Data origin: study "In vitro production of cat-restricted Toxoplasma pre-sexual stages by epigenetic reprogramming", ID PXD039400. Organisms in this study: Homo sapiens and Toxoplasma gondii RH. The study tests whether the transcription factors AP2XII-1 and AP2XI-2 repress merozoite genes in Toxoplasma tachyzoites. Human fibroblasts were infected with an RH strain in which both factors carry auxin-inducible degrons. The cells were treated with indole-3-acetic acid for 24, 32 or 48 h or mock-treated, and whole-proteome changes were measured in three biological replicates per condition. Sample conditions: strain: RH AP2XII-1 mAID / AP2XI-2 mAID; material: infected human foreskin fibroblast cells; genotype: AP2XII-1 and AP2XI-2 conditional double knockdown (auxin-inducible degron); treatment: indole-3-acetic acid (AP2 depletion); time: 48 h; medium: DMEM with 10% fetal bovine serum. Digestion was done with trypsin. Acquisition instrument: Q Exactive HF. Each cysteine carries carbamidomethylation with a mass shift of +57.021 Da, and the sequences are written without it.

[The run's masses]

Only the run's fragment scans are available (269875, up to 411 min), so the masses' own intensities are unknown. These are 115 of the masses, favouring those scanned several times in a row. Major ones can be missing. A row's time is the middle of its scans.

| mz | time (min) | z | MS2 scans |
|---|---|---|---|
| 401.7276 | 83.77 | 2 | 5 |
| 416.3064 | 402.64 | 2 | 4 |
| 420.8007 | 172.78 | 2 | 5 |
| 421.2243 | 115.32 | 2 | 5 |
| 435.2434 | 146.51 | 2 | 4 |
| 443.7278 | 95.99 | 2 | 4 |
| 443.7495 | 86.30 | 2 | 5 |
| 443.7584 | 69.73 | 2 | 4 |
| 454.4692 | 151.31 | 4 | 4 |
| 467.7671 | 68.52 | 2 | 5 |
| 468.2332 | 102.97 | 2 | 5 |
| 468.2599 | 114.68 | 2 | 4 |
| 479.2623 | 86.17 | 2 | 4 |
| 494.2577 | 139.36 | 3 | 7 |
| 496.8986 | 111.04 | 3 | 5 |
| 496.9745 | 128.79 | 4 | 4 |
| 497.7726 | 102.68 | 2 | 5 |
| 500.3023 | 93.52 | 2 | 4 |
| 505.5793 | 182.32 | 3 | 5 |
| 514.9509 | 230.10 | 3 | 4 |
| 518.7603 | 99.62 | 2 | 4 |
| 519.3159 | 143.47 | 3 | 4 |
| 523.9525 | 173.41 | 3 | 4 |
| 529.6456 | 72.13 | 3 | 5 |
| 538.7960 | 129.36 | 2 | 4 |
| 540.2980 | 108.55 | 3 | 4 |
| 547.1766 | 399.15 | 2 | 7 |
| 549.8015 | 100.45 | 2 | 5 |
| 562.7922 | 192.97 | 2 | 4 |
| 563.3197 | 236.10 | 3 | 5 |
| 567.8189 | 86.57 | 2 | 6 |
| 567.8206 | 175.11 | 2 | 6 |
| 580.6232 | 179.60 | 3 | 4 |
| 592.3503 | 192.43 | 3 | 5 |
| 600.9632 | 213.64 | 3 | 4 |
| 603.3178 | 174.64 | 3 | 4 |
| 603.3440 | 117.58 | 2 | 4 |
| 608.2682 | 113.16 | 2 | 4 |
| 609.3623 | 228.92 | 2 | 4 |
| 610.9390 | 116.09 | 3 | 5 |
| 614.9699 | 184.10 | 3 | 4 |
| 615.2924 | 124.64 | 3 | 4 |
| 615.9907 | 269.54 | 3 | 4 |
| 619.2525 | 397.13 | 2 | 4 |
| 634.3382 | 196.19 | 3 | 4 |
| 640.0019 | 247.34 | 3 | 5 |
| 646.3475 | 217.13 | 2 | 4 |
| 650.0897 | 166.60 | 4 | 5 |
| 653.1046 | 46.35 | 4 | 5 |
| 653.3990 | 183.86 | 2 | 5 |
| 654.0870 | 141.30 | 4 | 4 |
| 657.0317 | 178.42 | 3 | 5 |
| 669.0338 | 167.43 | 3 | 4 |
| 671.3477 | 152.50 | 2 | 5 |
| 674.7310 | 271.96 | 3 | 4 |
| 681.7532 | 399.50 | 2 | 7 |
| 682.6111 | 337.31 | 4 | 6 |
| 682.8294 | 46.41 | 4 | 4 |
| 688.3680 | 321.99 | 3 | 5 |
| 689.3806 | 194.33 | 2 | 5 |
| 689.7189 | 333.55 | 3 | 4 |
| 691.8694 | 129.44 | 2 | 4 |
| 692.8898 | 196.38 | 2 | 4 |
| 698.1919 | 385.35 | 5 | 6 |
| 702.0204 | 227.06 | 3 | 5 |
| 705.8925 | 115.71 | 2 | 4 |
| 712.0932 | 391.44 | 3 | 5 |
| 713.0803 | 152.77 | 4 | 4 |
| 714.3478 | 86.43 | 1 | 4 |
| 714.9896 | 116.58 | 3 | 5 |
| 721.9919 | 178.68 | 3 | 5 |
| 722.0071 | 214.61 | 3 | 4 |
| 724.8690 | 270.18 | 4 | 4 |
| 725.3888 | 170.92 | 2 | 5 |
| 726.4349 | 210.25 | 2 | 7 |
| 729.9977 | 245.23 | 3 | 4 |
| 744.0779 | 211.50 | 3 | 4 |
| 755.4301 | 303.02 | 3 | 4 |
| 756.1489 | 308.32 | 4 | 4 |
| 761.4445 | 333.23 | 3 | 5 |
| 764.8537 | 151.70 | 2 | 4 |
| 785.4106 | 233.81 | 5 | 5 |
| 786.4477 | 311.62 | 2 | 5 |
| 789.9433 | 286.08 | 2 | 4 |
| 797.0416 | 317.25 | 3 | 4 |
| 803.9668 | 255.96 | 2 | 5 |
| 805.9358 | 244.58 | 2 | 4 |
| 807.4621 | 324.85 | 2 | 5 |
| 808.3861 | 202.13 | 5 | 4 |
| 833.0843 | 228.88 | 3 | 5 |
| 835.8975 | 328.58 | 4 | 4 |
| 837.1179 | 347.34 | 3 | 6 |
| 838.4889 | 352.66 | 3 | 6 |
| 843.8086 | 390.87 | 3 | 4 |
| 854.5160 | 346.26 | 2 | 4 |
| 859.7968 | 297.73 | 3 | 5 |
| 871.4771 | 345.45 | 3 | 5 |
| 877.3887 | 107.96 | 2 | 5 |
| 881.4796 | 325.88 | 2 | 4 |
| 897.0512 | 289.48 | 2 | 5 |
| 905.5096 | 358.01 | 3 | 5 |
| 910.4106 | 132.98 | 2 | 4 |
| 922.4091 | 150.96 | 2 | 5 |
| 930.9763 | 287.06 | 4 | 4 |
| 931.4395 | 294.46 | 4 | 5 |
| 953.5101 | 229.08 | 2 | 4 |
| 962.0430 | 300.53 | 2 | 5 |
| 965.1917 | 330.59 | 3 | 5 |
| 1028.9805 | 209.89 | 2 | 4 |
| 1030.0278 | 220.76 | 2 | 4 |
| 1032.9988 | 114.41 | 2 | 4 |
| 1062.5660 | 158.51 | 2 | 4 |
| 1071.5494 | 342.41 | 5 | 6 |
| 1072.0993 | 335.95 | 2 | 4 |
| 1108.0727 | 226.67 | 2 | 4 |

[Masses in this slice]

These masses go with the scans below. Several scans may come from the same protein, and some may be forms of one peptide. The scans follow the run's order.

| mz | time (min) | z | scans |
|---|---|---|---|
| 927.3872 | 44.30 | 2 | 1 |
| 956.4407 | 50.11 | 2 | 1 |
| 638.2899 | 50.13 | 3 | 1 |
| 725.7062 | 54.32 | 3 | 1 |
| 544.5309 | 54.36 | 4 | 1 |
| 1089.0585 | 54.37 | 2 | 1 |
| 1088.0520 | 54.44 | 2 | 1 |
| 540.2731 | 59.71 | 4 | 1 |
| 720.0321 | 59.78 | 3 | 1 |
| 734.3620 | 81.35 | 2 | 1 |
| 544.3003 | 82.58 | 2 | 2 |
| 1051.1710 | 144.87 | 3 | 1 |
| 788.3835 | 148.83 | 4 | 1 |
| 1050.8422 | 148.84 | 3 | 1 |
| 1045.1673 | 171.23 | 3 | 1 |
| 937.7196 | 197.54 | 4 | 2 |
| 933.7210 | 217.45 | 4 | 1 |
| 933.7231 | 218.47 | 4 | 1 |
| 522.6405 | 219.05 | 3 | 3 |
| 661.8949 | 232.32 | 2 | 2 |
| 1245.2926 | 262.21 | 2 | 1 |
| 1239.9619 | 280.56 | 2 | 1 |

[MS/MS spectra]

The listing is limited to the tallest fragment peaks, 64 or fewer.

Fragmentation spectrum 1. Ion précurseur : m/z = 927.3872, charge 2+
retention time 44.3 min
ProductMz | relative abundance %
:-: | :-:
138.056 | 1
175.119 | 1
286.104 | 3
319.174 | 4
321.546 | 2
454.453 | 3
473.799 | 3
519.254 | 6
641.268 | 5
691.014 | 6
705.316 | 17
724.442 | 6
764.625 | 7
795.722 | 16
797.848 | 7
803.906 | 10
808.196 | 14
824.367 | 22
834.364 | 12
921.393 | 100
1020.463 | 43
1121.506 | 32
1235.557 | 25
Peak identities: 175.119 (y(1) +R); 319.174 (y(3) +GS); 519.254 (y(5) +AE); 705.316 (y(7) +GE); 834.364 (y(8) +E); 921.393 (y(9) +S); 1020.463 (y(10) +V); 1121.506 (y(11) +T); 1235.557 (y(12) +N); 286.104 (b(3)-H2O)
Assignment: DSTEGENTVSEGEAEGSR
Conf.: 99%
Next best: none

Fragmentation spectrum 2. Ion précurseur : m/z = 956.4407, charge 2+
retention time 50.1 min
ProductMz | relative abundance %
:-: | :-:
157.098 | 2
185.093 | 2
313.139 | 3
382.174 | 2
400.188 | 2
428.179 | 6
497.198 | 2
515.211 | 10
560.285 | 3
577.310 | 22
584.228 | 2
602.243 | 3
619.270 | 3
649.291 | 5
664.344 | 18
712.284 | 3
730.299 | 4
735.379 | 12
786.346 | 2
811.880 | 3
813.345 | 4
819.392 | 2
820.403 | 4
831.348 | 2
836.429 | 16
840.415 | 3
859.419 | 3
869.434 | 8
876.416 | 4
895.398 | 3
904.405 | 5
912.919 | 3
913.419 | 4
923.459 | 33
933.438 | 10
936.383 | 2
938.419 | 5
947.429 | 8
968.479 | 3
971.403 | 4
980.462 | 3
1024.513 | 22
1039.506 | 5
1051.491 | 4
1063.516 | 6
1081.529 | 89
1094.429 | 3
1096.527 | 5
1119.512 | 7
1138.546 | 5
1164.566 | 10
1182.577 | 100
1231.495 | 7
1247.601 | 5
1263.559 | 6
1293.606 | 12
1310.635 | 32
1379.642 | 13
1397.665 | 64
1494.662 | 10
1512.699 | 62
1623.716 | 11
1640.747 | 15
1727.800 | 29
Peak identities: 577.310 (y(5)); 664.344 (y(6) +S); 735.379 (y(7) +A); 836.429 (y(8) +T); 923.459 (y(9) +S); 1024.513 (y(10) +T); 1081.529 (y(11) +G); 1182.577 (y(12) +T); 1310.635 (y(13) +Q); 1397.665 (y(14) +S); 1512.699 (y(15) +D); 1640.747 (y(16) +Q); 1727.800 (y(17) +S); 912.919 (y(18)++ +P); 185.093 (b(2) +SP); 400.188 (b(4) +SQ); 515.211 (b(5) +D); 602.243 (b(6) +S); 730.299 (b(7) +Q); 831.348 (b(8) +T); 560.285 (y(5)-NH3); 1063.516 (y(11)-H2O); 1164.566 (y(12)-H2O); 1293.606 (y(13)-NH3); 1623.716 (y(16)-NH3); 811.880 (y(16)-H2O++); 904.405 (y(18)-NH3++); 382.174 (b(4)-H2O); 497.198 (b(5)-H2O); 584.228 (b(6)-H2O); 712.284 (b(7)-H2O); 813.345 (b(8)-H2O); 971.403 (b(10)-H2O); 157.098 (a(2)); 947.429 (prec-H2O++); 428.179 (int(PSQD)); 913.419 (y(18)++ 13C)
Assignment: SPSQDSQTGTSTASPTGFR
Conf.: 99%
Next best: none

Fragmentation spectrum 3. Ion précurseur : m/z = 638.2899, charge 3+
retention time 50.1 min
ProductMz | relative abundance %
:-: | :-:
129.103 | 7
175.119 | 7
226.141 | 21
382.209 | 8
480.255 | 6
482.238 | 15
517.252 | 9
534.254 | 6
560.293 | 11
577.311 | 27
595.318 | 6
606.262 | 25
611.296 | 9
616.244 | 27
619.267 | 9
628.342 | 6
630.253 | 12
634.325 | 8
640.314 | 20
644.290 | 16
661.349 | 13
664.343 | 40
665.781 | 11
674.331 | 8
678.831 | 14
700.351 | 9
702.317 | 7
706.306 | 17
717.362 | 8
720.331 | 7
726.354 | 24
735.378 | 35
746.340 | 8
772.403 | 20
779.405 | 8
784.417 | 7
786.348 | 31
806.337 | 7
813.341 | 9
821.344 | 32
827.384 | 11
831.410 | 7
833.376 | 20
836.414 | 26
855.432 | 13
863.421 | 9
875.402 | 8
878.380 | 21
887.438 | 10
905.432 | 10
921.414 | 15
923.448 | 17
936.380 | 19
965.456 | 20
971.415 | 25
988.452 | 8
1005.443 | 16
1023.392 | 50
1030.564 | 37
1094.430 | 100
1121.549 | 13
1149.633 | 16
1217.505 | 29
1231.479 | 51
Peak identities: 175.119 (y(1) +R); 480.255 (y(4) +TGF); 577.311 (y(5) +P); 664.343 (y(6) +S); 735.378 (y(7) +A); 836.414 (y(8) +T); 923.448 (y(9) +S); 560.293 (y(5)-NH3); 717.362 (y(7)-H2O); 905.432 (y(9)-H2O); 813.341 (b(8)-H2O); 971.415 (b(10)-H2O)
Assignment: SPSQDSQTGTSTASPTGFR as its M+1 isotope
Conf.: 35%
Next best: SPSQDSQ(+0.98)TGTSTASPTGFR (30%); SPSQ(+0.98)DSQTGTSTASPTGFR (25%)
The extra dalton could be deamidation or an isotope peak.

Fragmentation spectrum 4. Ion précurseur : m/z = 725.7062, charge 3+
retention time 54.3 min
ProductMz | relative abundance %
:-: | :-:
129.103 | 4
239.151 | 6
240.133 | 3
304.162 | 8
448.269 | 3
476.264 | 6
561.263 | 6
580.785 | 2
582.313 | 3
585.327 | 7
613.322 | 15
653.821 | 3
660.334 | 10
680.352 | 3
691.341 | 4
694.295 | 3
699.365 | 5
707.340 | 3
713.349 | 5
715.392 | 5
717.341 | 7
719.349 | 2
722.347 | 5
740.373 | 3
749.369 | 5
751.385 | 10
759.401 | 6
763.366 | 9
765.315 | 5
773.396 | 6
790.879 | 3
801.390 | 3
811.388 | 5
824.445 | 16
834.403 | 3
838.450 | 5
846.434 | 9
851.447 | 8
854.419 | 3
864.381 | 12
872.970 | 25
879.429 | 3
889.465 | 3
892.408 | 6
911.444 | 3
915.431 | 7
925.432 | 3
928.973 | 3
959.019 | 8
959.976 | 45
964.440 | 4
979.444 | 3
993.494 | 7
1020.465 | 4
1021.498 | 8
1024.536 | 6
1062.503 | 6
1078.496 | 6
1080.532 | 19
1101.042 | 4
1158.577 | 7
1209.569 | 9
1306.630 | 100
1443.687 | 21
Peak identities: 304.162 (y(2) +ER); 561.263 (y(5) +AAD); 660.334 (y(6) +V); 759.401 (y(7) +V); 846.434 (y(8) +S); 993.494 (y(9) +F); 1080.532 (y(10) +S); 1209.569 (y(11) +E); 1306.630 (y(12) +P); 653.821 (y(12)++); 1443.687 (y(13) +H); 722.347 (y(13)++); 790.879 (y(14)++ +H); 911.444 (y(17)++ +GIA); 959.976 (y(18)++ +P); 713.349 (y(13)-H2O++); 239.151 (b(2)-H2O); 240.133 (b(2)-NH3); 715.392 (b(7)-NH3); 476.264 (int(PGIAH)); 613.322 (int(PGIAHH))
Assignment: QKPGIAHHPESFSVVAADER
Conf.: 99%
Next best: none

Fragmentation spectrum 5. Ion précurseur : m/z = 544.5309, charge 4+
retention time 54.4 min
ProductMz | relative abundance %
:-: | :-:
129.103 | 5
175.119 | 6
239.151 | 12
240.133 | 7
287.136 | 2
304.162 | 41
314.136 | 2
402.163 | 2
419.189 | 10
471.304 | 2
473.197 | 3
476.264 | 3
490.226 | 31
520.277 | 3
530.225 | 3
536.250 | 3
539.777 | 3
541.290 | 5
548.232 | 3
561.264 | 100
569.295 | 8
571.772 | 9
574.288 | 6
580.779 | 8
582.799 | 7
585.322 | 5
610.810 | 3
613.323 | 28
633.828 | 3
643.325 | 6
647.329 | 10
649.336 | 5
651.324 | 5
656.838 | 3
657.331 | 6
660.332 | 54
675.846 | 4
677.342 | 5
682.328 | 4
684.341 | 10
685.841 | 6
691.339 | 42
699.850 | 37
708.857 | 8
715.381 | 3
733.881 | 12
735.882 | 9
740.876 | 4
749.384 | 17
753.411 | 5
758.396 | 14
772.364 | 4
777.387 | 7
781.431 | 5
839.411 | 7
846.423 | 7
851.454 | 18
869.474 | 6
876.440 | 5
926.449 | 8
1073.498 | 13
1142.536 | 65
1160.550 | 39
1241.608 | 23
The same neutral mass as scan 4, in a different charge state and at about the same time. Shared peaks include scan 4's y(2), y(5) and y(6).
Peak identities: 175.119 (y(1) +R); 304.162 (y(2) +E); 419.189 (y(3) +D); 490.226 (y(4) +A); 561.264 (y(5) +A); 660.332 (y(6) +V); 869.474 (b(8)); 708.857 (b(13)++); 758.396 (b(14)++ +V); 287.136 (y(2)-NH3); 402.163 (y(3)-NH3); 473.197 (y(4)-NH3); 239.151 (b(2)-H2O); 240.133 (b(2)-NH3); 539.777 (b(10)-NH3++); 582.799 (b(11)-H2O++); 699.850 (b(13)-H2O++); 749.384 (b(14)-H2O++); 314.136 (int(PES)); 476.264 (int(PGIAH)); 613.323 (int(PGIAHH))
Assignment: QKPGIAHHPESFSVVAADER
Conf.: 90%
Next best: none

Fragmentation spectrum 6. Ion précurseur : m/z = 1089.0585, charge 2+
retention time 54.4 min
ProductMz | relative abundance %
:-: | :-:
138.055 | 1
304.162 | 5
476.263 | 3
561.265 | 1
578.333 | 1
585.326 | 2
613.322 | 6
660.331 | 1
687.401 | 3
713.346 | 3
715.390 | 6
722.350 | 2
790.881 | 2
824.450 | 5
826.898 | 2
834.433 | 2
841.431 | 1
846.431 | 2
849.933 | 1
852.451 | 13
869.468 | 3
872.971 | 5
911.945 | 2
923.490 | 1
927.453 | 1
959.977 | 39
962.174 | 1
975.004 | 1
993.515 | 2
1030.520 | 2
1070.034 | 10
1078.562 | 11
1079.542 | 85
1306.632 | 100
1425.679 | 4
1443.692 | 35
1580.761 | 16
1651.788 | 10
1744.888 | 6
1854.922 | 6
Peak identities: 304.162 (y(2) +ER); 561.265 (y(5) +AAD); 660.331 (y(6) +V); 846.431 (y(8) +SV); 993.515 (y(9) +F); 1306.632 (y(12) +PES); 1443.692 (y(13) +H); 722.350 (y(13)++); 1580.761 (y(14) +H); 790.881 (y(14)++); 1651.788 (y(15) +A); 959.977 (y(18)++ +PGI); 869.468 (b(8)); 1425.679 (y(13)-H2O); 713.346 (y(13)-H2O++); 578.333 (b(6)-NH3); 715.390 (b(7)-NH3); 852.451 (b(8)-NH3); 834.433 (b(16)-H2O++); 1854.922 (b(18)-NH3); 1079.542 (prec-NH3++); 476.263 (int(PGIAH)); 613.322 (int(PGIAHH))
Assignment: QKPGIAHHPESFSVVAADER as its M+2 isotope
Conf.: 99%
Next best: none

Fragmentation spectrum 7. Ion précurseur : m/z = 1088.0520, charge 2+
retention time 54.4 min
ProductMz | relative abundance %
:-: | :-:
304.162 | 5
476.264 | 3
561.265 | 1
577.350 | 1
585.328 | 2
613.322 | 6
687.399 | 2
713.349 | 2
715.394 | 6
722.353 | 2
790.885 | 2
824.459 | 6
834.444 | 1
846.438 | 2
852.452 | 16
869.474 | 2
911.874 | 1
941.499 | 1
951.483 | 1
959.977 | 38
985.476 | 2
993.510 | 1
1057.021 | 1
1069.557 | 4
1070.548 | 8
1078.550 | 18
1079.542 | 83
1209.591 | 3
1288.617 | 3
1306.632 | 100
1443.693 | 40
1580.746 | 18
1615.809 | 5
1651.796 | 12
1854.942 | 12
Same neutral mass as scan 5, at another charge and at about the same time. The peaks in common include that scan's b(8), y(2) and y(5).
Peak identities: 304.162 (y(2) +ER); 561.265 (y(5) +AAD); 846.438 (y(8) +SVV); 993.510 (y(9) +F); 1209.591 (y(11) +ES); 1306.632 (y(12) +P); 1443.693 (y(13) +H); 722.353 (y(13)++); 1580.746 (y(14) +H); 790.885 (y(14)++); 1651.796 (y(15) +A); 959.977 (y(18)++ +PGI); 869.474 (b(8)); 1288.617 (y(12)-H2O); 713.349 (y(13)-H2O++); 577.350 (b(6)-H2O); 715.394 (b(7)-NH3); 852.452 (b(8)-NH3); 1078.550 (b(10)-NH3); 834.444 (b(16)-H2O++); 1854.942 (b(18)-NH3); 1079.542 (prec-NH3++); 476.264 (int(PGIAH)); 613.322 (int(PGIAHH))
Assignment: QKPGIAHHPESFSVVAADER
Conf.: 99%
Next best: none

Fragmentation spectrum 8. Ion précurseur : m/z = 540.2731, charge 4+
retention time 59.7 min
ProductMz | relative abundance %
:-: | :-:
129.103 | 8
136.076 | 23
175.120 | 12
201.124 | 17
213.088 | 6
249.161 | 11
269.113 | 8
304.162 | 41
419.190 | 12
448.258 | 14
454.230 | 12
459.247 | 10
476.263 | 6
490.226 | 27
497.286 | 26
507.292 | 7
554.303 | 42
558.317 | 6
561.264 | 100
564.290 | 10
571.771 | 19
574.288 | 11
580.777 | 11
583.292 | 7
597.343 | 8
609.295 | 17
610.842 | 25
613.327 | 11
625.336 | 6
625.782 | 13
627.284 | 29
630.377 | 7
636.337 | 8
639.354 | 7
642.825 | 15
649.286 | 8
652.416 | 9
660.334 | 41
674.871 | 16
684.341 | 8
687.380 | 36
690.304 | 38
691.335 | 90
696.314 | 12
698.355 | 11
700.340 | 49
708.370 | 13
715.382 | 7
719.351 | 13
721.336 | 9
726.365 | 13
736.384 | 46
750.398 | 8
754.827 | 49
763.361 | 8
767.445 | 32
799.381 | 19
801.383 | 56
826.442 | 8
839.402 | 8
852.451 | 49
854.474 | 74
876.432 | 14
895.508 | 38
Against scan 7, the neutral mass is about 17.03 Da lighter. Shared peaks include that scan's y(2) and y(5). Shifted by that mass: scan 7's b(8) to 852.451.
Peak identities: 175.120 (y(1) +R); 304.162 (y(2) +E); 419.190 (y(3) +D); 490.226 (y(4) +A); 561.264 (y(5) +A); 660.334 (y(6) +V); 507.292 (b(5)); 715.382 (b(7) +AH); 852.451 (b(8) +H); 583.292 (b(11)++ +PES); 700.340 (b(13)++ +FS); 698.355 (b(7)-NH3); 574.288 (b(11)-H2O++); 691.335 (b(13)-H2O++); 459.247 (int(IAHH)); 476.263 (int(PGIAH))
Assignment: (-17.03)-QKPGIAHHPESFSVVAADER
Conf.: 99%
Next best: none

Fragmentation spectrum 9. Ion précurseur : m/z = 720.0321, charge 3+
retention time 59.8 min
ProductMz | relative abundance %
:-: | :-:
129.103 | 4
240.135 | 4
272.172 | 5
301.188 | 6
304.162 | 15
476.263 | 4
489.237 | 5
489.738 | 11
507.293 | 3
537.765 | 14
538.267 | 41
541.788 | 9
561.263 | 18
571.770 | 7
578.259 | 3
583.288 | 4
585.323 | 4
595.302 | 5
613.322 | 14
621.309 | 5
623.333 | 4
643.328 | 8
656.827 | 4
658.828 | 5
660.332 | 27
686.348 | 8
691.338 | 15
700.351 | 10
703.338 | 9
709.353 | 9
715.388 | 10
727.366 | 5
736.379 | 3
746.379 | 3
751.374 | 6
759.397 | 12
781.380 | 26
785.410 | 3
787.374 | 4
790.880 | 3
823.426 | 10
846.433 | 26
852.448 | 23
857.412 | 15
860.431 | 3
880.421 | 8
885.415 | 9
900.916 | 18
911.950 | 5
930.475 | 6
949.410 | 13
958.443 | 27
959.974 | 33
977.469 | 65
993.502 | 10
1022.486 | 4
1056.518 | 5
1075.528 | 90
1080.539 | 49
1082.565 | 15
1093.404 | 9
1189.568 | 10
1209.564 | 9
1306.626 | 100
Same neutral mass as scan 8, in a different charge state and at about the same time. The peaks in common include scan 8's b(5), b(7), b(8), b(11)++, y(2), y(5) and y(6).
Peak identities: 304.162 (y(2) +ER); 561.263 (y(5) +AAD); 660.332 (y(6) +V); 759.397 (y(7) +V); 846.433 (y(8) +S); 993.502 (y(9) +F); 1080.539 (y(10) +S); 1209.564 (y(11) +E); 1306.626 (y(12) +P); 790.880 (y(14)++ +HH); 959.974 (y(18)++); 240.135 (b(2) +(-17.03)-QK); 507.293 (b(5) +PGI); 715.388 (b(7) +AH); 852.448 (b(8) +H); 583.288 (b(11)++ +PES); 656.827 (b(12)++ +F); 691.338 (b(13)-H2O++); 476.263 (int(PGIAH)); 613.322 (int(PGIAHH))
Assignment: (-17.03)-QKPGIAHHPESFSVVAADER
Conf.: 99%
Next best: none

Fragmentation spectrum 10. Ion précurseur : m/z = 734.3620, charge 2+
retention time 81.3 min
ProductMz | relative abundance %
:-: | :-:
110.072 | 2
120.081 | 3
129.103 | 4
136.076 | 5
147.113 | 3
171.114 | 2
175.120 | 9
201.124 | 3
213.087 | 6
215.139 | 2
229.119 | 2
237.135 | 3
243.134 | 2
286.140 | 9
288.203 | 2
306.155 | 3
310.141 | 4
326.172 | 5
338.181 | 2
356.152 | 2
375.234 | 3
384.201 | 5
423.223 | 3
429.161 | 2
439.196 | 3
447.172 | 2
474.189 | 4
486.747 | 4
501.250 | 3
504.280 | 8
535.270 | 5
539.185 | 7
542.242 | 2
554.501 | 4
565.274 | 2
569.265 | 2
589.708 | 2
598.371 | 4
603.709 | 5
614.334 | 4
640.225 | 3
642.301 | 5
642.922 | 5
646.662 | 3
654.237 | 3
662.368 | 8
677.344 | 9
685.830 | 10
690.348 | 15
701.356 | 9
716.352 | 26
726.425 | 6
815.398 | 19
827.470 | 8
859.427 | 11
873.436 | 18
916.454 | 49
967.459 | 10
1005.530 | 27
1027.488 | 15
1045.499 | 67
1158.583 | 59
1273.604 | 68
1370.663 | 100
Peak identities: 175.120 (y(1) +R); 338.181 (y(2) +Y); 501.250 (y(3) +Y); 614.334 (y(4) +L); 701.356 (y(5) +S); 815.398 (y(6) +N); 916.454 (y(7) +T); 1045.499 (y(8) +E); 1158.583 (y(9) +L); 1273.604 (y(10) +D); 1370.663 (y(11) +P); 685.830 (y(11)++); 310.141 (b(3) +PPD); 423.223 (b(4) +L); 967.459 (b(9)); 1027.488 (y(8)-H2O); 201.124 (int(SL)); 213.087 (int(PD)); 215.139 (int(LE-CO)); 229.119 (int(DL)); 243.134 (int(LE)); 326.172 (int(PDL)); 136.076 (imm(Y))
Assignment: PPDLETNSLYYR
Conf.: 99%
Next best: none

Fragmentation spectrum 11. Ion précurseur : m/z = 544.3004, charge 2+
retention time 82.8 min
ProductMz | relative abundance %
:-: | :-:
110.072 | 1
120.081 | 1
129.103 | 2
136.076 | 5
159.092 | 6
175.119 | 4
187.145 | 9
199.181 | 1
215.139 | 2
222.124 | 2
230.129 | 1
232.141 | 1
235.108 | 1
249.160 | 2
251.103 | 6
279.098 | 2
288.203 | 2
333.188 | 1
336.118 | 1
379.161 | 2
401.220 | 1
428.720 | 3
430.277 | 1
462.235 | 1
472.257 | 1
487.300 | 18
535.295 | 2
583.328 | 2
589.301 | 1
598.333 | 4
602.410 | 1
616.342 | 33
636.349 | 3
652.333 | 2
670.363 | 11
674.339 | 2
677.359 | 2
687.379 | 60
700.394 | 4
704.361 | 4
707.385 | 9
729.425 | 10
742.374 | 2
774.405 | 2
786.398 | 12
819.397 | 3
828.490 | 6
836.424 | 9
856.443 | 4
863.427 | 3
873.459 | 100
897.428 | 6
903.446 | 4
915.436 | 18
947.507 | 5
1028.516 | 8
Peak identities: 175.119 (y(1) +R); 430.277 (y(4) +GVV); 487.300 (y(5) +G); 616.342 (y(6) +E); 687.379 (y(7) +A); 873.459 (y(8) +W); 215.139 (b(2) +TL); 401.220 (b(3) +W); 472.257 (b(4) +A); 598.333 (y(6)-H2O); 428.720 (y(8)-NH3++); 187.145 (a(2)); 535.295 (prec-H2O++); 159.092 (imm(W))
Assignment: TLWAEGGVVR
Conf.: 99%
Next best: none

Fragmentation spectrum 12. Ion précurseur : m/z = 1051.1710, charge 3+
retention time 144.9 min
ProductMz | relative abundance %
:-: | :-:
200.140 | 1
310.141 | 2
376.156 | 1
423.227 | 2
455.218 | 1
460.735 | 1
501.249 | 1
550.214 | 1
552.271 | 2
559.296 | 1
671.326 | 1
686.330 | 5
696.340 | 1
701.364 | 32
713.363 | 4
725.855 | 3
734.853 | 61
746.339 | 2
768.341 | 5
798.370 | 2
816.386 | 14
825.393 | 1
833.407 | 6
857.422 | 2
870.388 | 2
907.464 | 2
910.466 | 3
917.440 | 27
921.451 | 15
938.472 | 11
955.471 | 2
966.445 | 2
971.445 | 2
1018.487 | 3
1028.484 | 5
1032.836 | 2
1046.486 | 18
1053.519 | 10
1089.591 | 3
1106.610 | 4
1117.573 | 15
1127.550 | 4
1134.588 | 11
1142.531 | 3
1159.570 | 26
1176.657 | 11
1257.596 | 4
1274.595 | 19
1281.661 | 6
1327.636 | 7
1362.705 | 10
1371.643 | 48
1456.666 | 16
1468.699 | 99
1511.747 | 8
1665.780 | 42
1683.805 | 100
Peak identities: 501.249 (y(3) +YYR); 701.364 (y(5) +SL); 816.386 (y(6) +N(+0.98)); 917.440 (y(7) +T); 1046.486 (y(8) +E); 1159.570 (y(9) +L); 1274.595 (y(10) +D); 1371.643 (y(11) +P); 686.330 (y(11)++); 1468.699 (y(12) +P); 734.853 (y(12)++); 713.363 (b(6)); 938.472 (b(8) +PQ); 1134.588 (b(10) +PV); 1281.661 (b(11) +F); 1511.747 (b(13) +TE); 1683.805 (b(15) +GD); 1053.519 (b(19)++); 798.370 (y(6)-H2O); 1028.484 (y(8)-H2O); 1142.531 (y(9)-NH3); 725.855 (y(12)-H2O++); 696.340 (b(6)-NH3); 921.451 (b(8)-NH3); 460.735 (b(8)-H2O++); 1018.487 (b(9)-NH3); 1117.573 (b(10)-NH3); 559.296 (b(10)-NH3++); 1665.780 (b(15)-H2O); 833.407 (b(15)-H2O++); 200.140 (a(2)); 310.141 (int(DPP)); 423.227 (int(PPDL)); 455.218 (int(PDLE)); 552.271 (int(PPDLE))
Assignment: QVEAERPQPVFTEGDPPDLETN(+0.98)SLYYR
Conf.: 99%
Next best: none

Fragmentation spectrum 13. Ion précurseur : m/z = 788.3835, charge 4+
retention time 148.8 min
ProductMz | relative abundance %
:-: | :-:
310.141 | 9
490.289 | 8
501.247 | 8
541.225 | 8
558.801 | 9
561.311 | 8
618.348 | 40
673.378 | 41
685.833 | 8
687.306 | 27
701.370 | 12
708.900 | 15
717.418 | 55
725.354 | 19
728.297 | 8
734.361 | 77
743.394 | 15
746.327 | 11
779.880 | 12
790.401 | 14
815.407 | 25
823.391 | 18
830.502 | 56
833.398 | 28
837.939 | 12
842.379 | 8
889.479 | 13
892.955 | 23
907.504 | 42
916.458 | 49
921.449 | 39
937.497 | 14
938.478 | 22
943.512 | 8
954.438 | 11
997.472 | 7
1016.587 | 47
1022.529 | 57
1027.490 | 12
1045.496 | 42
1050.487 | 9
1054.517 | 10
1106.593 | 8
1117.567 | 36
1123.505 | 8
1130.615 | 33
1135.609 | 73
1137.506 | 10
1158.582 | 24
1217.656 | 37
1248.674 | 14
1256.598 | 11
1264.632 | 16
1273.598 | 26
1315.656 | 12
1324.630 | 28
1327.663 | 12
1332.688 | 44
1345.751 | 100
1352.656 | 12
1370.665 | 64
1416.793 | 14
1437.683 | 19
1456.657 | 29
Relative to scan 12, the neutral mass is about 0.99 Da lighter. Recurring here: scan 12's b(8), y(3) and y(5). Shifted by that mass: that scan's y(6) to 815.407, y(7) to 916.458, y(8) to 1045.496, y(9) to 1158.582, y(10) to 1273.598.
Peak identities: 501.247 (y(3) +YYR); 701.370 (y(5) +SL); 815.407 (y(6) +N); 916.458 (y(7) +T); 1045.496 (y(8) +E); 1158.582 (y(9) +L); 1273.598 (y(10) +D); 1370.665 (y(11) +P); 685.833 (y(11)++); 734.361 (y(12)++ +P); 938.478 (b(8)); 1027.490 (y(8)-H2O); 1256.598 (y(10)-NH3); 1352.656 (y(11)-H2O); 725.354 (y(12)-H2O++); 921.449 (b(8)-NH3); 1117.567 (b(10)-NH3); 558.801 (b(10)-H2O++); 1264.632 (b(11)-NH3); 833.398 (b(15)-H2O++); 310.141 (int(DPP))
Assignment: QVEAERPQPVFTEGDPPDLETNSLYYR
Conf.: 90%
Next best: none
Likely also present: GSVDSNWIVGATLEK (2+, m/z 788.41): 490.289 (y(4)); 618.348 (y(6)); 717.418 (y(7)); 830.502 (y(8)); 1016.587 (y(9)); 1217.656 (y(11)); 1332.688 (y(12))

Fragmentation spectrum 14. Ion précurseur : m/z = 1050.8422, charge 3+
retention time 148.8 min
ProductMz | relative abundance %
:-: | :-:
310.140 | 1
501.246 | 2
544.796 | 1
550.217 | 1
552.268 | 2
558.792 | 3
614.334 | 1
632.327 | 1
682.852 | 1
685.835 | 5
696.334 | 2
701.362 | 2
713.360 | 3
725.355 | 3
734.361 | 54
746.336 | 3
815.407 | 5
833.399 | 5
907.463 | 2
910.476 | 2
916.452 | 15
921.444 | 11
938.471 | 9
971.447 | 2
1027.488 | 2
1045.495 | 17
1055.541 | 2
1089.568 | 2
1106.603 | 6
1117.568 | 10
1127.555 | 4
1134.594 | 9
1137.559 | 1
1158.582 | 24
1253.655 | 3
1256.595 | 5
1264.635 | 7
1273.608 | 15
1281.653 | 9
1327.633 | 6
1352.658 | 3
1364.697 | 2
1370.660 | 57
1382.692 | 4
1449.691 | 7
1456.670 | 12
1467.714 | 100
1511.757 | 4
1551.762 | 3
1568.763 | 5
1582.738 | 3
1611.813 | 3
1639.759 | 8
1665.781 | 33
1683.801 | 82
Same neutral mass as scan 13, in a different charge state and at about the same time. Recurring here: scan 13's y(6), y(7), y(8), y(9), y(10), y(11), y(11)++ and y(12)++.
Peak identities: 501.246 (y(3) +YYR); 614.334 (y(4) +L); 701.362 (y(5) +S); 815.407 (y(6) +N); 916.452 (y(7) +T); 1045.495 (y(8) +E); 1158.582 (y(9) +L); 1273.608 (y(10) +D); 1370.660 (y(11) +P); 685.835 (y(11)++); 1467.714 (y(12) +P); 734.361 (y(12)++); 1582.738 (y(13) +D); 1639.759 (y(14) +G); 713.360 (b(6)); 938.471 (b(8) +PQ); 1134.594 (b(10) +PV); 1281.653 (b(11) +F); 1511.757 (b(13) +TE); 1568.763 (b(14) +G); 1683.801 (b(15) +D); 1027.488 (y(8)-H2O); 1352.658 (y(11)-H2O); 1449.691 (y(12)-H2O); 725.355 (y(12)-H2O++); 696.334 (b(6)-NH3); 921.444 (b(8)-NH3); 1117.568 (b(10)-NH3); 558.792 (b(10)-H2O++); 1264.635 (b(11)-NH3); 632.327 (b(11)-H2O++); 1364.697 (b(12)-H2O); 682.852 (b(12)-H2O++); 1665.781 (b(15)-H2O); 833.399 (b(15)-H2O++); 910.476 (a(8)); 1106.603 (a(10)); 310.140 (int(DPP)); 552.268 (int(PPDLE))
Assignment: QVEAERPQPVFTEGDPPDLETNSLYYR
Conf.: 99%
Next best: none

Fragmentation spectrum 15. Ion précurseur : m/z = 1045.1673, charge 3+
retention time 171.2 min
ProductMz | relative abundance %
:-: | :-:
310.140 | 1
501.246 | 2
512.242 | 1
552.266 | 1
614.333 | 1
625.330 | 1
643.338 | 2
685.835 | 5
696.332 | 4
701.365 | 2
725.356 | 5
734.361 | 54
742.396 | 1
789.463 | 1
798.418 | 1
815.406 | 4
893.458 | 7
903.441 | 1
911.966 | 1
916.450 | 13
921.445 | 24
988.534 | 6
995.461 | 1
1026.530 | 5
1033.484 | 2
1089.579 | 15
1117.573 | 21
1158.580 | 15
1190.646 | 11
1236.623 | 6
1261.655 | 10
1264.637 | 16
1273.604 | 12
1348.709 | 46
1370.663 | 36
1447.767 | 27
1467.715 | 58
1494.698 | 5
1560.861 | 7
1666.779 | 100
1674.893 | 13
Against scan 14, the neutral mass is about 17.02 Da lighter. The peaks in common include that scan's y(6), y(7), y(9), y(10), y(11), y(11)++, y(12) and y(12)++. Shifted by that mass: that scan's b(6) to 696.332, b(8) to 921.445, b(10) to 1117.573, b(11) to 1264.637, b(15) to 1666.779.
Peak identities: 501.246 (y(3) +YYR); 614.333 (y(4) +L); 701.365 (y(5) +S); 815.406 (y(6) +N); 916.450 (y(7) +T); 1158.580 (y(9) +LE); 1273.604 (y(10) +D); 1370.663 (y(11) +P); 685.835 (y(11)++); 1467.715 (y(12) +P); 734.361 (y(12)++); 696.332 (b(6)); 921.445 (b(8) +PQ); 1117.573 (b(10) +PV); 1264.637 (b(11) +F); 1666.779 (b(15)); 725.356 (y(12)-H2O++); 903.441 (b(8)-H2O); 310.140 (int(DPP)); 552.266 (int(PPDLE))
Assignment: (-17.03)-QVEAERPQPVFTEGDPPDLETNSLYYR
Conf.: 99%
Next best: none

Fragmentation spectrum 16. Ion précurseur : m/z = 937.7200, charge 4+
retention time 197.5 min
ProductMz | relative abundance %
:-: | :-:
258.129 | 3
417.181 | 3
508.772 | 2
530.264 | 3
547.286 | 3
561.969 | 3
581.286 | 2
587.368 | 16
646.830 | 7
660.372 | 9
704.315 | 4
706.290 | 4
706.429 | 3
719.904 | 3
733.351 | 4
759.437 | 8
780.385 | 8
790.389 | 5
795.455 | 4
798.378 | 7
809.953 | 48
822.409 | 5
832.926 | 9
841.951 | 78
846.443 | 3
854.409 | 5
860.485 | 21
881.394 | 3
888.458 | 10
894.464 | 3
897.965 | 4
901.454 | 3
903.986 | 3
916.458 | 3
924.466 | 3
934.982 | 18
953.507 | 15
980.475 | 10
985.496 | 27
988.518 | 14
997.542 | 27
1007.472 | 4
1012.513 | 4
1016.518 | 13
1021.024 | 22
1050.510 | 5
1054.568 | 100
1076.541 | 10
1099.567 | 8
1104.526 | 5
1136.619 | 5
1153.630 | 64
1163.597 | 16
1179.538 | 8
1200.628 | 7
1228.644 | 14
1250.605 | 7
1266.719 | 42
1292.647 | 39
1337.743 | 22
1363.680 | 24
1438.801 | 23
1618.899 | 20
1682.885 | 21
Peak identities: 547.286 (y(5)); 660.372 (y(6) +L); 759.437 (y(7) +V); 860.485 (y(8) +T); 997.542 (y(9) +H); 1054.568 (y(10) +G); 1153.630 (y(11) +V); 1266.719 (y(12) +L); 1337.743 (y(13) +A); 1438.801 (y(14) +T); 719.904 (y(14)++); 1682.885 (y(16) +PM(+15.99)); 841.951 (y(16)++); 934.982 (y(18)++ +GE); 985.496 (y(19)++ +T); 1021.024 (y(20)++ +A); 587.368 (b(5)); 1016.518 (b(9)); 508.772 (b(9)++); 1163.597 (b(10) +F); 1292.647 (b(11) +E); 646.830 (b(11)++); 1363.680 (b(12) +A); 790.389 (b(14)++ +TD); 854.409 (b(15)++ +Q); 530.264 (y(5)-NH3); 1136.619 (y(11)-NH3); 1618.899 (y(16)-CH4SO); 809.953 (y(16)-CH4SO++); 897.965 (y(17)-NH3++); 953.507 (y(19)-CH4SO++); 1012.513 (y(20)-NH3++); 1076.541 (y(21)-NH3++); 1228.644 (b(11)-CH4SO); 417.181 (int(PM(+15.99)TA)); 706.290 (int(PGM(+15.99)QFE))
Assignment: IGLFRPGM(+15.99)QFEATDQATGEPM(+15.99)TALVGHTVLEATAR
Conf.: 99%
Next best: none

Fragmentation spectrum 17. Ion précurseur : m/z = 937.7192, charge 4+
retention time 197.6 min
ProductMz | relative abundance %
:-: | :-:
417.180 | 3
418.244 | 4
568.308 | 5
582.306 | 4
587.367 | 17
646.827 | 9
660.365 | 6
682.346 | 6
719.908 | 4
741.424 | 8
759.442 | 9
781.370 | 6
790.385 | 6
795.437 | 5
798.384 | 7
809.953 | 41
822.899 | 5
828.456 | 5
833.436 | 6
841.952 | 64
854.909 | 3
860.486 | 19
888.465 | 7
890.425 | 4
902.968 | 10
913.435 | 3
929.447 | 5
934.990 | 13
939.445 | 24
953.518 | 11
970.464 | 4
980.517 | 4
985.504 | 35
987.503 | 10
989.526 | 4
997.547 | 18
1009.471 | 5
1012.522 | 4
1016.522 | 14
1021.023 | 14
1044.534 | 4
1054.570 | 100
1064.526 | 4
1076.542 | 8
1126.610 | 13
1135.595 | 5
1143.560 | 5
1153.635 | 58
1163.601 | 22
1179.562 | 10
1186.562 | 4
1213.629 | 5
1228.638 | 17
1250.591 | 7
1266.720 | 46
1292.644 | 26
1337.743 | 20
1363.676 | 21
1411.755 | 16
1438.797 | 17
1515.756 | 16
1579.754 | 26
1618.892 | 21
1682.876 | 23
Same precursor as scan 16 and at about the same time. Recurring here: that scan's y(13), y(14), y(14)++, y(16), y(16)++, y(18)++, y(19)++ and y(20)++.
Peak identities: 418.244 (y(4)); 660.365 (y(6) +LE); 759.442 (y(7) +V); 860.486 (y(8) +T); 997.547 (y(9) +H); 1054.570 (y(10) +G); 1153.635 (y(11) +V); 1266.720 (y(12) +L); 1337.743 (y(13) +A); 1438.797 (y(14) +T); 719.908 (y(14)++); 1682.876 (y(16) +PM(+15.99)); 841.952 (y(16)++); 934.990 (y(18)++ +GE); 985.504 (y(19)++ +T); 1021.023 (y(20)++ +A); 587.367 (b(5)); 888.465 (b(8) +PGM(+15.99)); 1016.522 (b(9) +Q); 1163.601 (b(10) +F); 582.306 (b(10)++); 1292.644 (b(11) +E); 646.827 (b(11)++); 1363.676 (b(12) +A); 682.346 (b(12)++); 1579.754 (b(14) +TD); 790.385 (b(14)++); 741.424 (y(7)-H2O); 980.517 (y(9)-NH3); 568.308 (y(11)-H2O++); 1618.892 (y(16)-CH4SO); 809.953 (y(16)-CH4SO++); 833.436 (y(16)-NH3++); 1012.522 (y(20)-NH3++); 1076.542 (y(21)-NH3++); 1515.756 (b(14)-CH4SO); 781.370 (b(14)-H2O++); 417.180 (int(PM(+15.99)TA))
Assignment: IGLFRPGM(+15.99)QFEATDQATGEPM(+15.99)TALVGHTVLEATAR
Conf.: 99%
Next best: none

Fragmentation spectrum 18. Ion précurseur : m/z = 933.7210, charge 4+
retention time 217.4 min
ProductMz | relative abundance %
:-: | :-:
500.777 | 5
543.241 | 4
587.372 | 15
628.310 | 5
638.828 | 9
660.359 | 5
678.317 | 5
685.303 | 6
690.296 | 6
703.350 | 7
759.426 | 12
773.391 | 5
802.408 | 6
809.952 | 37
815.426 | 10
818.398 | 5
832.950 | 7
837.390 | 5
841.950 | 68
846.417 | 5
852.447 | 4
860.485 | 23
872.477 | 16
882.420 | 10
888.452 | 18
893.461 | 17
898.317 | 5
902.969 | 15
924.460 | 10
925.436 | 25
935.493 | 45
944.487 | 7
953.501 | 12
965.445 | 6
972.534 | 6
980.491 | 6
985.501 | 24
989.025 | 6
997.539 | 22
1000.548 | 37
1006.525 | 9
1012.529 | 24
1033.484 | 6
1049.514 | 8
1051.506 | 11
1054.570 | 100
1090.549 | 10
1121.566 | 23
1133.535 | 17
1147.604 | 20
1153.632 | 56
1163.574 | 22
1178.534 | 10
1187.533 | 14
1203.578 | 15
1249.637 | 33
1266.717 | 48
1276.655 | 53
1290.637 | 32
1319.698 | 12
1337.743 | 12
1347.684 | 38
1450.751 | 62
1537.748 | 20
Against scan 17, the neutral mass is about 15.99 Da lighter. The peaks in common include scan 17's y(8), y(9), y(10), y(11), y(12), y(13), y(16)++ and y(19)++. Shifted by that mass, divided by the ion's charge: scan 17's b(8) to 872.477, b(9) to 1000.548, b(10) to 1147.604, b(11) to 1276.655, b(11)++ to 638.828.
Peak identities: 660.359 (y(6)); 759.426 (y(7) +V); 860.485 (y(8) +T); 997.539 (y(9) +H); 1054.570 (y(10) +G); 1153.632 (y(11) +V); 1266.717 (y(12) +L); 1337.743 (y(13) +A); 841.950 (y(16)++ +PM(+15.99)T); 985.501 (y(19)++ +TGE); 587.372 (b(5)); 872.477 (b(8) +PGM); 1000.548 (b(9) +Q); 500.777 (b(9)++); 1147.604 (b(10) +F); 1276.655 (b(11) +E); 638.828 (b(11)++); 1347.684 (b(12) +A); 846.417 (b(15)++ +TDQ); 809.952 (y(16)-CH4SO++); 832.950 (y(16)-H2O++); 953.501 (y(19)-CH4SO++); 1012.529 (y(20)-NH3++); 773.391 (b(14)-H2O++); 1319.698 (a(12)); 690.296 (int(PGMQFE))
Assignment: IGLFRPGMQFEATDQATGEPM(+15.99)TALVGHTVLEATAR
Conf.: 99%
Next best: none

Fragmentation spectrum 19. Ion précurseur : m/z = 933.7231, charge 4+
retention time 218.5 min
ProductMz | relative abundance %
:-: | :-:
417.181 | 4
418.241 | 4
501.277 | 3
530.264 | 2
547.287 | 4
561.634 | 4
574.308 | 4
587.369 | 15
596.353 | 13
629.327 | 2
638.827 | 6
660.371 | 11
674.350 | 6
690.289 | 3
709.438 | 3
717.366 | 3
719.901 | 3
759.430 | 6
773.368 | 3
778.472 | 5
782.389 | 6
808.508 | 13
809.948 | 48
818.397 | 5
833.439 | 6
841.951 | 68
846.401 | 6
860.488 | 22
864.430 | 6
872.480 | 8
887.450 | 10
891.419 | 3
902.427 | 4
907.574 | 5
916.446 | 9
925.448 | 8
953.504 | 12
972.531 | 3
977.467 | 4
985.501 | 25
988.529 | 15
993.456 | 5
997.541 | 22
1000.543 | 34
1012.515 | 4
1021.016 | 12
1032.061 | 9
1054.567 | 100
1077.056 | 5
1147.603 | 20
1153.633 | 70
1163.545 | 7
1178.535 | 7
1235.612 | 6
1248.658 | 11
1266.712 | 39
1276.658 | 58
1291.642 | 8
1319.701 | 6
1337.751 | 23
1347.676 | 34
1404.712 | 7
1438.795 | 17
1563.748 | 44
The same precursor as scan 18. Shared peaks include scan 18's y(8), y(9), y(10), y(11), y(12), y(13), y(16)++ and y(19)++.
Peak identities: 418.241 (y(4)); 547.287 (y(5) +E); 660.371 (y(6) +L); 759.430 (y(7) +V); 860.488 (y(8) +T); 997.541 (y(9) +H); 1054.567 (y(10) +G); 1153.633 (y(11) +V); 1266.712 (y(12) +L); 1337.751 (y(13) +A); 1438.795 (y(14) +T); 719.901 (y(14)++); 841.951 (y(16)++ +PM(+15.99)); 561.634 (y(16)+++); 985.501 (y(19)++ +TGE); 1021.016 (y(20)++ +A); 587.369 (b(5)); 872.480 (b(8) +PGM); 1000.543 (b(9) +Q); 1147.603 (b(10) +F); 574.308 (b(10)++); 1276.658 (b(11) +E); 638.827 (b(11)++); 1347.676 (b(12) +A); 674.350 (b(12)++); 1563.748 (b(14) +TD); 782.389 (b(14)++); 846.401 (b(15)++ +Q); 530.264 (y(5)-NH3); 809.948 (y(16)-CH4SO++); 833.439 (y(16)-NH3++); 953.504 (y(19)-CH4SO++); 1012.515 (y(20)-NH3++); 773.368 (b(14)-H2O++); 1248.658 (a(11)); 417.181 (int(PM(+15.99)TA)); 690.289 (int(PGMQFE))
Assignment: IGLFRPGMQFEATDQATGEPM(+15.99)TALVGHTVLEATAR
Conf.: 99%
Next best: none

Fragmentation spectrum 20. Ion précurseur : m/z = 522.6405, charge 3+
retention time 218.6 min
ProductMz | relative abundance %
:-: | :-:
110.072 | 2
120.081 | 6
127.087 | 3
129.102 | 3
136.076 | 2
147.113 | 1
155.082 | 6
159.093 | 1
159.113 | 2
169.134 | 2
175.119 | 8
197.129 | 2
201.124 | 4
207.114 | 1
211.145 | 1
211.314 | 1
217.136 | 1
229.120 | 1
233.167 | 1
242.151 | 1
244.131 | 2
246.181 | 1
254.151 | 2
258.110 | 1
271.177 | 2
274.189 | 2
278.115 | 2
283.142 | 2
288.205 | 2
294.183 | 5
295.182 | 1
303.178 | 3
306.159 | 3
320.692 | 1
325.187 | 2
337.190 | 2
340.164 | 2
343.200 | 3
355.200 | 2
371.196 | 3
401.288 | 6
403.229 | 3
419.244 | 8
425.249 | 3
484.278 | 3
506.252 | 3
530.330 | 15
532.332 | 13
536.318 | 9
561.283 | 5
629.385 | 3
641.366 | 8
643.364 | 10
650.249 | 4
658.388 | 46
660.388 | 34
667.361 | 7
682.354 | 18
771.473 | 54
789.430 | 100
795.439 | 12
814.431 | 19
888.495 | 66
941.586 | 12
Peak identities: 175.119 (y(1) +R); 288.205 (y(2) +L); 401.288 (y(3) +I); 530.330 (y(4) +E); 658.388 (y(5) +Q); 771.473 (y(6) +I); 941.586 (y(8) +GI); 244.131 (b(2) +DK); 343.200 (b(3) +V); 682.354 (b(7)); 795.439 (b(8) +I); 271.177 (y(2)-NH3); 641.366 (y(5)-NH3); 320.692 (y(5)-H2O++); 325.187 (b(3)-H2O); 254.151 (int(VPG)); 283.142 (int(PGQ)); 340.164 (int(PGQG)); 371.196 (int(IQE)); 484.278 (int(IIQE))
Assignment: DKVPGQGIIQEILR
Conf.: 99%
Next best: none

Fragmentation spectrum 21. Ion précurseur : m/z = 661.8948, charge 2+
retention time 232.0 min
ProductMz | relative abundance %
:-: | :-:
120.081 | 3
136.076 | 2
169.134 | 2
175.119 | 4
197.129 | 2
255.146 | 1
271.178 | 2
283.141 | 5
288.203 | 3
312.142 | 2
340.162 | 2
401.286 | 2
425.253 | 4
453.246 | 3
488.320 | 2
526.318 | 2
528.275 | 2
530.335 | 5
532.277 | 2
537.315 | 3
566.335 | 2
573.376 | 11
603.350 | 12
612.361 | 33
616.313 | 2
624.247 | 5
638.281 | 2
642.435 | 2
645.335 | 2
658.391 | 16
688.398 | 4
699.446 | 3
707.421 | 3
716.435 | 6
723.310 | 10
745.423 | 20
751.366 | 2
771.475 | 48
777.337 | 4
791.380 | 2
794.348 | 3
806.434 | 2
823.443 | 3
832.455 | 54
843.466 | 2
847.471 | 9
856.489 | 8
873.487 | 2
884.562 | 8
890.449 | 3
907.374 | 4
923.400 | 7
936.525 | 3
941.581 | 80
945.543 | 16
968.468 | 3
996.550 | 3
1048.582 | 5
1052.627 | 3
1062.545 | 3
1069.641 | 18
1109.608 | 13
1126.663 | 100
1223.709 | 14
Against scan 20, the neutral mass is about 243.12 Da lighter. The peaks in common include scan 20's y(1), y(2), y(3), y(4), y(5), y(6) and y(8).
Peak identities: 175.119 (y(1) +R); 288.203 (y(2) +L); 401.286 (y(3) +I); 530.335 (y(4) +E); 658.391 (y(5) +Q); 771.475 (y(6) +I); 884.562 (y(7) +I); 941.581 (y(8) +G); 1069.641 (y(9) +Q); 1126.663 (y(10) +G); 1223.709 (y(11) +P); 612.361 (y(11)++); 197.129 (b(2) +VP); 271.178 (y(2)-NH3); 526.318 (y(9)-H2O++); 603.350 (y(11)-H2O++); 169.134 (a(2)); 283.141 (int(PGQ)); 340.162 (int(PGQG)); 453.246 (int(PGQGI)); 566.335 (int(PGQGII))
Assignment: VPGQGIIQEILR
Conf.: 99%
Next best: none
Likely also present: NYM(+15.99)AQVAEILSGDSVVLR (3+, m/z 661.01): 573.376 (y(5)); 624.247 (b(5)); 688.398 (y(6)); 723.310 (b(6)); 745.423 (y(7)); 794.348 (b(7)); 832.455 (y(8)); 923.400 (b(8)); 945.543 (y(9))

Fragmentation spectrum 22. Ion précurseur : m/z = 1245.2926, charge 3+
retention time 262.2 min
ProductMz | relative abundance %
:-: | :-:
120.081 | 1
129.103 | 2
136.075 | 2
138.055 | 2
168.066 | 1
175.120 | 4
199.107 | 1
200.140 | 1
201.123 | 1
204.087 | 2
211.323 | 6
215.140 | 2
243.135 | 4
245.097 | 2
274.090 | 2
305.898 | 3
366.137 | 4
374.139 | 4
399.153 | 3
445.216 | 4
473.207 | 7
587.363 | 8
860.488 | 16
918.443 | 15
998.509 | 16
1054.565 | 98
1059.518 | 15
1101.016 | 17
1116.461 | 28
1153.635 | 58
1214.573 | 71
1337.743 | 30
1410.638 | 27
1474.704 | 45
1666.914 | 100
Peak identities: 175.120 (y(1) +R); 860.488 (y(8)); 1054.565 (y(10) +GH); 1153.635 (y(11) +V); 1337.743 (y(13) +AL); 1666.914 (y(16) +PMT); 587.363 (b(5)); 201.123 (int(TV)); 215.140 (int(LE-CO)); 243.135 (int(LE)); 120.081 (imm(F))
Assignment: IGLFRPGM(+15.99)QFEATDQATGEPMTALVGHTVLEATAR as its M+2 isotope
Conf.: 45%
Next best: IGLFRP(+15.99)GMQFEATDQATGEPMTALVGHTVLEATAR as its M+2 isotope (10%); none of these (45%)
The doubt is over which residue is modified.

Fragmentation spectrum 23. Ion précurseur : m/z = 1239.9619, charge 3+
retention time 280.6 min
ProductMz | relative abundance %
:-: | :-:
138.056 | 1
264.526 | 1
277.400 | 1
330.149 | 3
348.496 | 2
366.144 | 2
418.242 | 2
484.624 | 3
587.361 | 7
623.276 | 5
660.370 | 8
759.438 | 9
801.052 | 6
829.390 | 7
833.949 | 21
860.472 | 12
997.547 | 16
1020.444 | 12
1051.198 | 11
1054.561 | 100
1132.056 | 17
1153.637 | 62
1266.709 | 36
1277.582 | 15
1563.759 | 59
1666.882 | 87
Peak identities: 418.242 (y(4)); 660.370 (y(6) +LE); 759.438 (y(7) +V); 860.472 (y(8) +T); 997.547 (y(9) +H); 1054.561 (y(10) +G); 1153.637 (y(11) +V); 1266.709 (y(12) +L); 1666.882 (y(16)); 833.949 (y(16)++); 587.361 (b(5)); 1563.759 (b(14)); 330.149 (int(PMT))
Assignment: IGLFRPGMQFEATDQATGEPMTALVGHTVLEATAR as its M+2 isotope
Conf.: 85%
Next best: none of these (15%)

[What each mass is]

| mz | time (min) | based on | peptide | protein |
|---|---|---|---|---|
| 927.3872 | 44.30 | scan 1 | DSTEGENTVSEGEAEGSR | ROP4 |
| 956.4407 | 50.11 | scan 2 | SPSQDSQTGTSTASPTGFR | ROP4 |
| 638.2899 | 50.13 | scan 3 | SPSQDSQTGTSTASPTGFR as its M+1 isotope (uncertain) | ROP4 |
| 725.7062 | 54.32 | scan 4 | QKPGIAHHPESFSVVAADER | ROP4 |
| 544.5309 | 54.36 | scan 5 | QKPGIAHHPESFSVVAADER | ROP4 |
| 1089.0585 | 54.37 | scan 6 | QKPGIAHHPESFSVVAADER as its M+2 isotope | ROP4 |
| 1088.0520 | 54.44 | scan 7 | QKPGIAHHPESFSVVAADER | ROP4 |
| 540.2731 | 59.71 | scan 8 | (-17.03)-QKPGIAHHPESFSVVAADER | ROP4 |
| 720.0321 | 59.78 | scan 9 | (-17.03)-QKPGIAHHPESFSVVAADER | ROP4 |
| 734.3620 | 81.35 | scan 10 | PPDLETNSLYYR | ROP4 |
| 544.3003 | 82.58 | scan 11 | TLWAEGGVVR | ROP4 |
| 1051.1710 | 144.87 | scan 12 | QVEAERPQPVFTEGDPPDLETN(+0.98)SLYYR | ROP4 |
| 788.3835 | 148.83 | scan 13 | QVEAERPQPVFTEGDPPDLETNSLYYR | ROP4 |
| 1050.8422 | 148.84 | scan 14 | QVEAERPQPVFTEGDPPDLETNSLYYR | ROP4 |
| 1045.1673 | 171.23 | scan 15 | (-17.03)-QVEAERPQPVFTEGDPPDLETNSLYYR | ROP4 |
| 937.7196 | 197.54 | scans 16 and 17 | IGLFRPGM(+15.99)QFEATDQATGEPM(+15.99)TALVGHTVLEATAR | ROP4 |
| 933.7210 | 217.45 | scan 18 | IGLFRPGMQFEATDQATGEPM(+15.99)TALVGHTVLEATAR | ROP4 |
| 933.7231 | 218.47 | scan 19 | IGLFRPGMQFEATDQATGEPM(+15.99)TALVGHTVLEATAR | ROP4 |
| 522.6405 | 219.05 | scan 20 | DKVPGQGIIQEILR | ROP4 |
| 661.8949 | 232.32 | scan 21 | VPGQGIIQEILR | ROP4 |
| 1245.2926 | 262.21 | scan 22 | IGLFRPGM(+15.99)QFEATDQATGEPMTALVGHTVLEATAR as its M+2 isotope (only a guess) | ROP4, if the peptide is right |
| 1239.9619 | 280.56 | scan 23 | IGLFRPGMQFEATDQATGEPMTALVGHTVLEATAR as its M+2 isotope | ROP4 |

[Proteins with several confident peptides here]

- Scans 1, 2, 3, 4, 5, 6, 7, 8, 9, 10, 11, 12, 13, 14, 15, 16, 17, 18, 19, 20, 21 and 23: 9 peptides of Rhoptry protein 4 (ROP4, Q5Y808, Toxoplasma gondii). These scans cover residues 62-79, 93-111, 174-234, 238-247 and 265-299 of its 578 residues. Scan 22 may belong here too.